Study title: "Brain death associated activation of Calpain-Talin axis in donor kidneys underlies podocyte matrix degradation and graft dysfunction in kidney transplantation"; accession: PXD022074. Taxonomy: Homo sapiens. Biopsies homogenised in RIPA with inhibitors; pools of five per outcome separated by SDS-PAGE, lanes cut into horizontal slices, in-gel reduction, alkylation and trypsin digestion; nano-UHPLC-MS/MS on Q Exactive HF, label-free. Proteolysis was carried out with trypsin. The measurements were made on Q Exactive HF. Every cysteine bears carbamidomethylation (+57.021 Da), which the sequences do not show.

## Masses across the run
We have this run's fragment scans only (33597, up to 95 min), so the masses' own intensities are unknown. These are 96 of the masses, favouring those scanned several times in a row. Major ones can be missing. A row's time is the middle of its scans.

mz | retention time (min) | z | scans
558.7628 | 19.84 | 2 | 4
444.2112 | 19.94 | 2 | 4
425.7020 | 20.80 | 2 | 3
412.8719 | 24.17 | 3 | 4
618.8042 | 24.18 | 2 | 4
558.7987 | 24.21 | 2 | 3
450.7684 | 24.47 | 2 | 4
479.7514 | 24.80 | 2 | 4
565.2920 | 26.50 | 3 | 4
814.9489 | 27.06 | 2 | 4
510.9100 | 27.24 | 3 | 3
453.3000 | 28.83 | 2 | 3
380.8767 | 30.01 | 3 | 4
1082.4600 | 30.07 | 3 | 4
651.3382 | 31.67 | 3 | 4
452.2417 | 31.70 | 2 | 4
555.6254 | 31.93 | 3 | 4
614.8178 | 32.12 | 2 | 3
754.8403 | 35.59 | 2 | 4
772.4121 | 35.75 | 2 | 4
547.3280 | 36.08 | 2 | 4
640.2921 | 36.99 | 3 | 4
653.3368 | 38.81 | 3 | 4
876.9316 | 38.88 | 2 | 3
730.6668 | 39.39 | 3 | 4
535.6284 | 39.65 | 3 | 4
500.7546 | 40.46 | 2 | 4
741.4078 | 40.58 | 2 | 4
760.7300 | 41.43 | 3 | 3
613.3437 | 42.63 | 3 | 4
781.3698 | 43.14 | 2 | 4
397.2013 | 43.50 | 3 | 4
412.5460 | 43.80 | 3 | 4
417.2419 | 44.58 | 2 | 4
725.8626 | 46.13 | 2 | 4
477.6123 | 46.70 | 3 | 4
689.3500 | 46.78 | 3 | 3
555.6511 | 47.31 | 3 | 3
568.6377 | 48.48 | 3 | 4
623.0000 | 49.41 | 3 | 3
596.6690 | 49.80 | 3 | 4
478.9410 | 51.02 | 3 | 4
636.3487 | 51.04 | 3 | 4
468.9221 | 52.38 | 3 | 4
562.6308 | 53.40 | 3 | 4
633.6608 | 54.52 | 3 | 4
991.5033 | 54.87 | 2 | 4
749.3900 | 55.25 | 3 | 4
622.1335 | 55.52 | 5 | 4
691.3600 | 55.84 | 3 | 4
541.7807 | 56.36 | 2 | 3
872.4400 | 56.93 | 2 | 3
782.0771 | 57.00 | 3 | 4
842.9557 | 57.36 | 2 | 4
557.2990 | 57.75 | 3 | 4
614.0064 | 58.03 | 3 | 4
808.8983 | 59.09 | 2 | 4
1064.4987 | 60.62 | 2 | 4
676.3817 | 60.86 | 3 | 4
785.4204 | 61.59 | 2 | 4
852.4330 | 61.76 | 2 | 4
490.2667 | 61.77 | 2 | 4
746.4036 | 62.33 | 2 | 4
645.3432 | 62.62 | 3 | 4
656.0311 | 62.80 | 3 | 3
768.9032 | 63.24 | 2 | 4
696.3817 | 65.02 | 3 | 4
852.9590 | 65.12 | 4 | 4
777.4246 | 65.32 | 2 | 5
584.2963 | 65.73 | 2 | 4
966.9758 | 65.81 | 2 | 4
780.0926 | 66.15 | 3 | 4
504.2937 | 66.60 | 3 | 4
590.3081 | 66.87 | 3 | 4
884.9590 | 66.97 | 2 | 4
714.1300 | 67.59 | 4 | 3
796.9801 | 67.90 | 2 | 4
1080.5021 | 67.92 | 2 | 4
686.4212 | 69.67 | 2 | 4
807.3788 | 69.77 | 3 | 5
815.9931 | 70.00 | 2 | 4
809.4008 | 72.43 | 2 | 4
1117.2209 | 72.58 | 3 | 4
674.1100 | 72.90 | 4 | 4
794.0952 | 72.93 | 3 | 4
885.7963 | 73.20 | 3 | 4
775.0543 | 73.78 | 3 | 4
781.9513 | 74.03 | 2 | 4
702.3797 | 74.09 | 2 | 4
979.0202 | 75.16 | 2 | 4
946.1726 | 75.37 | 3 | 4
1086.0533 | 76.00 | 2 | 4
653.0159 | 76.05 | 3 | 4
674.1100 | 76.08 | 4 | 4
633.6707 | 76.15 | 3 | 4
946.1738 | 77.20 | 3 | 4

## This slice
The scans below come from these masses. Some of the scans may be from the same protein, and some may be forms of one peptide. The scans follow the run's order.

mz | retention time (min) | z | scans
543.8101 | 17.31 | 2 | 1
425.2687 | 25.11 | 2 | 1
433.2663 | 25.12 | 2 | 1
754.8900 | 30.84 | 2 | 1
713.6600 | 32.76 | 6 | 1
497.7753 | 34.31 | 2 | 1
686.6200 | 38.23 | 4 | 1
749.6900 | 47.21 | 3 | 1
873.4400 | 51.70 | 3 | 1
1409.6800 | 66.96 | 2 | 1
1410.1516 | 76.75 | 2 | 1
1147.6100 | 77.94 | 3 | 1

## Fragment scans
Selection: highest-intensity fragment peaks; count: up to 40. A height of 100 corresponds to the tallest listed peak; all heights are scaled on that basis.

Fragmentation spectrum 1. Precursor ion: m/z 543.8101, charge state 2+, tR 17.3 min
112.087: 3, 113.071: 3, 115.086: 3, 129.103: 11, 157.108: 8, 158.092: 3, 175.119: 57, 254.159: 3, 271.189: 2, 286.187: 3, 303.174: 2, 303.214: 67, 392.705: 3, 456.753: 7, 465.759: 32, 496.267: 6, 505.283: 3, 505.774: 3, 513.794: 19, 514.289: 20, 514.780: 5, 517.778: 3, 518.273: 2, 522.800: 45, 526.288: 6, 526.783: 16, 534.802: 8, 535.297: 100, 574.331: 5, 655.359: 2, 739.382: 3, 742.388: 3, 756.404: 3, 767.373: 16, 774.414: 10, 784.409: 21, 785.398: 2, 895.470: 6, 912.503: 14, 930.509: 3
Peptide call: RRAEASAAVR [99%]
From: Forkhead box protein I2 (FOXI2, Q6ZQN5)
Annotated peaks:
112.087  imm R-NH3
157.108  y1-H2O
158.092  y1-NH3
175.119  y1
456.753  b9++
465.759  y9++
496.267  b4-NH3
534.802  p-H2O++
535.297  p-NH3++
574.331  y6
742.388  b7
756.404  y8-H2O
774.414  y8
895.470  b9-NH3
912.503  b9
930.509  y9

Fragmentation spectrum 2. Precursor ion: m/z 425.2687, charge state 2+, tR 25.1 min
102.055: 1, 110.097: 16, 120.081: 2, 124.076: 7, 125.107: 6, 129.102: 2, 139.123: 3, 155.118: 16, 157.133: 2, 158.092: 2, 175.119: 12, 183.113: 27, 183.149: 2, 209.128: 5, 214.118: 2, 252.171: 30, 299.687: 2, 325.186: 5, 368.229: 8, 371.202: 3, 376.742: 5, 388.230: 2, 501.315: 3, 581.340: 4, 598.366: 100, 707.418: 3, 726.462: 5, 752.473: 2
Peptide call: (+26)-PKPINVR [75%]; or anything else [25%]
From: Ezrin (EZR, P15311) (or a close relative), if the peptide is right
Annotated peaks:
124.076  b1
158.092  y1-NH3
175.119  y1
214.118  int NV
252.171  b2
299.687  y5++
325.186  int PIN
371.202  y3-NH3
388.230  y3
501.315  y4
581.340  y5-NH3
598.366  y5
726.462  y6

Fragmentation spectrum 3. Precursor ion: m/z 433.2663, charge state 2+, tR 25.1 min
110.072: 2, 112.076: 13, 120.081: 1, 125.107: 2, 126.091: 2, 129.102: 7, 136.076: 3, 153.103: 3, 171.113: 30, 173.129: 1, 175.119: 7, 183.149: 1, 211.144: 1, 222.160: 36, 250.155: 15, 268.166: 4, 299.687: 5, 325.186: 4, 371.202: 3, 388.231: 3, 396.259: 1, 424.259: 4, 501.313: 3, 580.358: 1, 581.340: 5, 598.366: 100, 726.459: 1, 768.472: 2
Peptide call: (ac)-PKPINVR [99%]
From: Ezrin (EZR, P15311) (or a close relative)
Annotated peaks:
112.076  a1
175.119  y1
183.149  int PI-CO
211.144  int PI
250.155  b2-H2O
268.166  b2
299.687  y5++
325.186  int PIN
371.202  y3-NH3
388.231  y3
424.259  p-H2O++
501.313  y4
581.340  y5-NH3
598.366  y5
726.459  y6

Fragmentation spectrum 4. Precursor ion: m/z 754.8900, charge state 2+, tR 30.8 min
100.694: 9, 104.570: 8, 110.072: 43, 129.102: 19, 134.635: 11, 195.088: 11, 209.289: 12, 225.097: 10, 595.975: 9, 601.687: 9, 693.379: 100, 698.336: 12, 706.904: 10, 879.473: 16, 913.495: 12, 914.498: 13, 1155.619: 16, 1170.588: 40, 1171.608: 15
Peptide call: ISHGSFSVPGHVAGR via the M+1 peak [60%]; or anything else [40%]
From: Protein FAM151A (FAM151A, Q8WW52), if the peptide is right
Annotated peaks:
110.072  imm H
195.088  int HG
225.097  int SH
693.379  y7
698.336  b7-H2O
879.473  y9
1170.588  y12

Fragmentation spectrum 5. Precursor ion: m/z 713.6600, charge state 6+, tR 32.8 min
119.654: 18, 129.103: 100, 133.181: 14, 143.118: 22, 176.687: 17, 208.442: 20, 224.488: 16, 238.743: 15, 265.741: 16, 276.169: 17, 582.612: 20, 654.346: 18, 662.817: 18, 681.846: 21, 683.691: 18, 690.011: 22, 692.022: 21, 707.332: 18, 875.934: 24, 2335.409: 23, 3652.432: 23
Peptide call: no reliable match

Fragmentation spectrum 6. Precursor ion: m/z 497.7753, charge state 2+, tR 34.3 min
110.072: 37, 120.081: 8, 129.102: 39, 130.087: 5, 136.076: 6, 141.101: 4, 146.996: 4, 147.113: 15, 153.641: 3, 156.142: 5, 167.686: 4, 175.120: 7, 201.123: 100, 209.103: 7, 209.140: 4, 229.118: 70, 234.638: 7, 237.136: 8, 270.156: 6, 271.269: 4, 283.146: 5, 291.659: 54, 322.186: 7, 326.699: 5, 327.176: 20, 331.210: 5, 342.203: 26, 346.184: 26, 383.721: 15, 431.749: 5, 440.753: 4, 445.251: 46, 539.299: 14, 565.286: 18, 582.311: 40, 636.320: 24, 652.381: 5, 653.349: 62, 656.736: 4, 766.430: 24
Peptide call: DLLAHVGRN [99%]
From: Protein FAM151A (FAM151A, Q8WW52)
Annotated peaks:
110.072  imm H
201.123  a2
209.103  int AH
209.140  int HV-CO
229.118  b2
237.136  int HV
283.146  y5-NH3++
291.659  y5++
322.186  int LAH
327.176  y6++
342.203  b3
346.184  y3
383.721  y7++
431.749  b8++
445.251  y4
565.286  y5-NH3
582.311  y5
636.320  y6-NH3
653.349  y6
766.430  y7

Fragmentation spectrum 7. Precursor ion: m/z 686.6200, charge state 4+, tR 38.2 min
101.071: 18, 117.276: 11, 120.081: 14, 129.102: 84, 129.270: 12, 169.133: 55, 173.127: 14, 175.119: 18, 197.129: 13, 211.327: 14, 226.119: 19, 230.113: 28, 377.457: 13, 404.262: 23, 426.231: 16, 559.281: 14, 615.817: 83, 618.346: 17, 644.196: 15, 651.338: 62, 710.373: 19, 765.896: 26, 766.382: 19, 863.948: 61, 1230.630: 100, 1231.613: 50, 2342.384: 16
Peptide call: LKTVTSGSIQPVTQAPQAGQMVDTKR via the M+2 peak [80%]; or LKTVTSGSIQ(deam)PVTQAPQAGQMVDTKR via the M+1 peak [10%]
Either deamidation, or the instrument picked a heavier isotope.
From: Rab11 family-interacting protein 5 (RAB11FIP5, Q9BXF6)
Annotated peaks (best match):
101.071  imm Q
169.133  int PV-CO
175.119  y1
197.129  int PV
226.119  int QP
230.113  int TQ
404.262  y3
615.817  y11++
651.338  y12++
765.896  y14++
863.948  y16++
1230.630  y11

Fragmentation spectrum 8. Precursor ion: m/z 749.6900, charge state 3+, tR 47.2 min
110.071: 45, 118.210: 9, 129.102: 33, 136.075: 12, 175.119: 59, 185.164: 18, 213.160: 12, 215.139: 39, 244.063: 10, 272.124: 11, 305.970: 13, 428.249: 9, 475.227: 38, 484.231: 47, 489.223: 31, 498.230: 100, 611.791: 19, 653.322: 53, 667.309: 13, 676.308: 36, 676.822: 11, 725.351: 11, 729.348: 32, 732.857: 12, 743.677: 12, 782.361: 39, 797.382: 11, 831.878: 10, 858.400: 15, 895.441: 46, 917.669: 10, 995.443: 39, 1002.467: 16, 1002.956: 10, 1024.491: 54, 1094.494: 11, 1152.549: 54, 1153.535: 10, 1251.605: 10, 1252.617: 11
Peptide call: ELSQRDEHVQELESYIDR via the M+1 peak [90%]
From: Rab11 family-interacting protein 5 (RAB11FIP5, Q9BXF6)
Annotated peaks:
110.071  imm H
136.075  imm Y
175.119  y1
215.139  a2
489.223  b8-H2O++
498.230  b8++
611.791  b10++
653.322  y5
667.309  b11-H2O++
676.308  b11++
729.348  b6
732.857  b12++
743.677  p-NH3+++
782.361  y6
797.382  b13++
831.878  b14-H2O++
858.400  b7
895.441  y7
995.443  b8
1002.467  y16++
1024.491  y8
1152.549  y9
1251.605  y10
1252.617  y10 M+1

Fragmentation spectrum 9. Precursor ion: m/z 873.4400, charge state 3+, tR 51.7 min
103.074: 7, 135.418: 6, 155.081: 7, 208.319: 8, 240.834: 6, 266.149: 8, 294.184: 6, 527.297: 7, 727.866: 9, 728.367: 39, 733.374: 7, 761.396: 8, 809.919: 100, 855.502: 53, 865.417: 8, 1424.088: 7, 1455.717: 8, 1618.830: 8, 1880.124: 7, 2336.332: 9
Peptide call: unknown

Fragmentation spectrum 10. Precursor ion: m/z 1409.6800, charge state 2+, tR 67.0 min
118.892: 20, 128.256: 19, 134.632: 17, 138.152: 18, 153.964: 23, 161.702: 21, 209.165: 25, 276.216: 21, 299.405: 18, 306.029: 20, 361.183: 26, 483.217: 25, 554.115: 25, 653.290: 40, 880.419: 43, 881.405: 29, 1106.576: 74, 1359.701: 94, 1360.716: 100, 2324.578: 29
Peptide call: none found

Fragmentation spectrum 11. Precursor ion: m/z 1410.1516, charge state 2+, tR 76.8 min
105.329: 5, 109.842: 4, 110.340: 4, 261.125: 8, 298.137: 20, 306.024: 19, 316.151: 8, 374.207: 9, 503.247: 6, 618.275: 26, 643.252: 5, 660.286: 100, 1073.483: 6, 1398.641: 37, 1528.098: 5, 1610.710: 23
Peptide call: DSLYPYLEDIPDPEVNWIPCNNR [60%]; or anything else [40%]
From: Pantetheinase (VNN1, O95497), if the peptide is right
Annotated peaks:
298.137  b3-H2O
316.151  b3
503.247  int PYLE
618.275  int PYLED
643.252  y5-NH3
660.286  y5
1073.483  y8
1398.641  y11
1610.710  y13

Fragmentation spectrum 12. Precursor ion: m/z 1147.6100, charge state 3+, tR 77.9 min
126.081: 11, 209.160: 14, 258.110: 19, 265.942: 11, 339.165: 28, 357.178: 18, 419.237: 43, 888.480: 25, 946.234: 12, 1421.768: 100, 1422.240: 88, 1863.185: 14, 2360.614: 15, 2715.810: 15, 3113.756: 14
Peptide call: EQVLQPVSAELLELDIREVYQPGSVLDFPR via the M+1 peak [55%]; or anything else [45%]
From: Guanine nucleotide-binding protein-like 1 (GNL1, P36915), if the peptide is right
Annotated peaks:
258.110  b2
339.165  b3-H2O
357.178  b3
419.237  y3
888.480  y15++
1421.768  y25++

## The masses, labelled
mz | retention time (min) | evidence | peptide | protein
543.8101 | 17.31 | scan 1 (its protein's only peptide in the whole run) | RRAEASAAVR | FOXI2 (rests on one peptide)
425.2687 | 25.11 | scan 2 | (+26)-PKPINVR (uncertain) | EZR (or a close relative), if the peptide is right
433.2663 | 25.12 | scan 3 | (ac)-PKPINVR | EZR (or a close relative)
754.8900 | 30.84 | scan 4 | ISHGSFSVPGHVAGR via the M+1 peak (uncertain) | FAM151A, if the peptide is right
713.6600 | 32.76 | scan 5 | unassigned | -
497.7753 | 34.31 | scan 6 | DLLAHVGRN | FAM151A
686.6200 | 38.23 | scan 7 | LKTVTSGSIQPVTQAPQAGQMVDTKR via the M+2 peak (uncertain) | RAB11FIP5
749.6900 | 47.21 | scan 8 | ELSQRDEHVQELESYIDR via the M+1 peak | RAB11FIP5
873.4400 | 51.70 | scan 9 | unassigned | -
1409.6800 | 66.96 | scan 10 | unassigned | -
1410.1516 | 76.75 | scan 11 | DSLYPYLEDIPDPEVNWIPCNNR (uncertain) | VNN1, if the peptide is right
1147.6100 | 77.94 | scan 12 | EQVLQPVSAELLELDIREVYQPGSVLDFPR via the M+1 peak (uncertain) | GNL1, if the peptide is right

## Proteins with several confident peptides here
- Scans 7 and 8: 2 peptides of Rab11 family-interacting protein 5 (RAB11FIP5, Q9BXF6). These scans cover residues 559-584 and 615-632 of its 653 residues.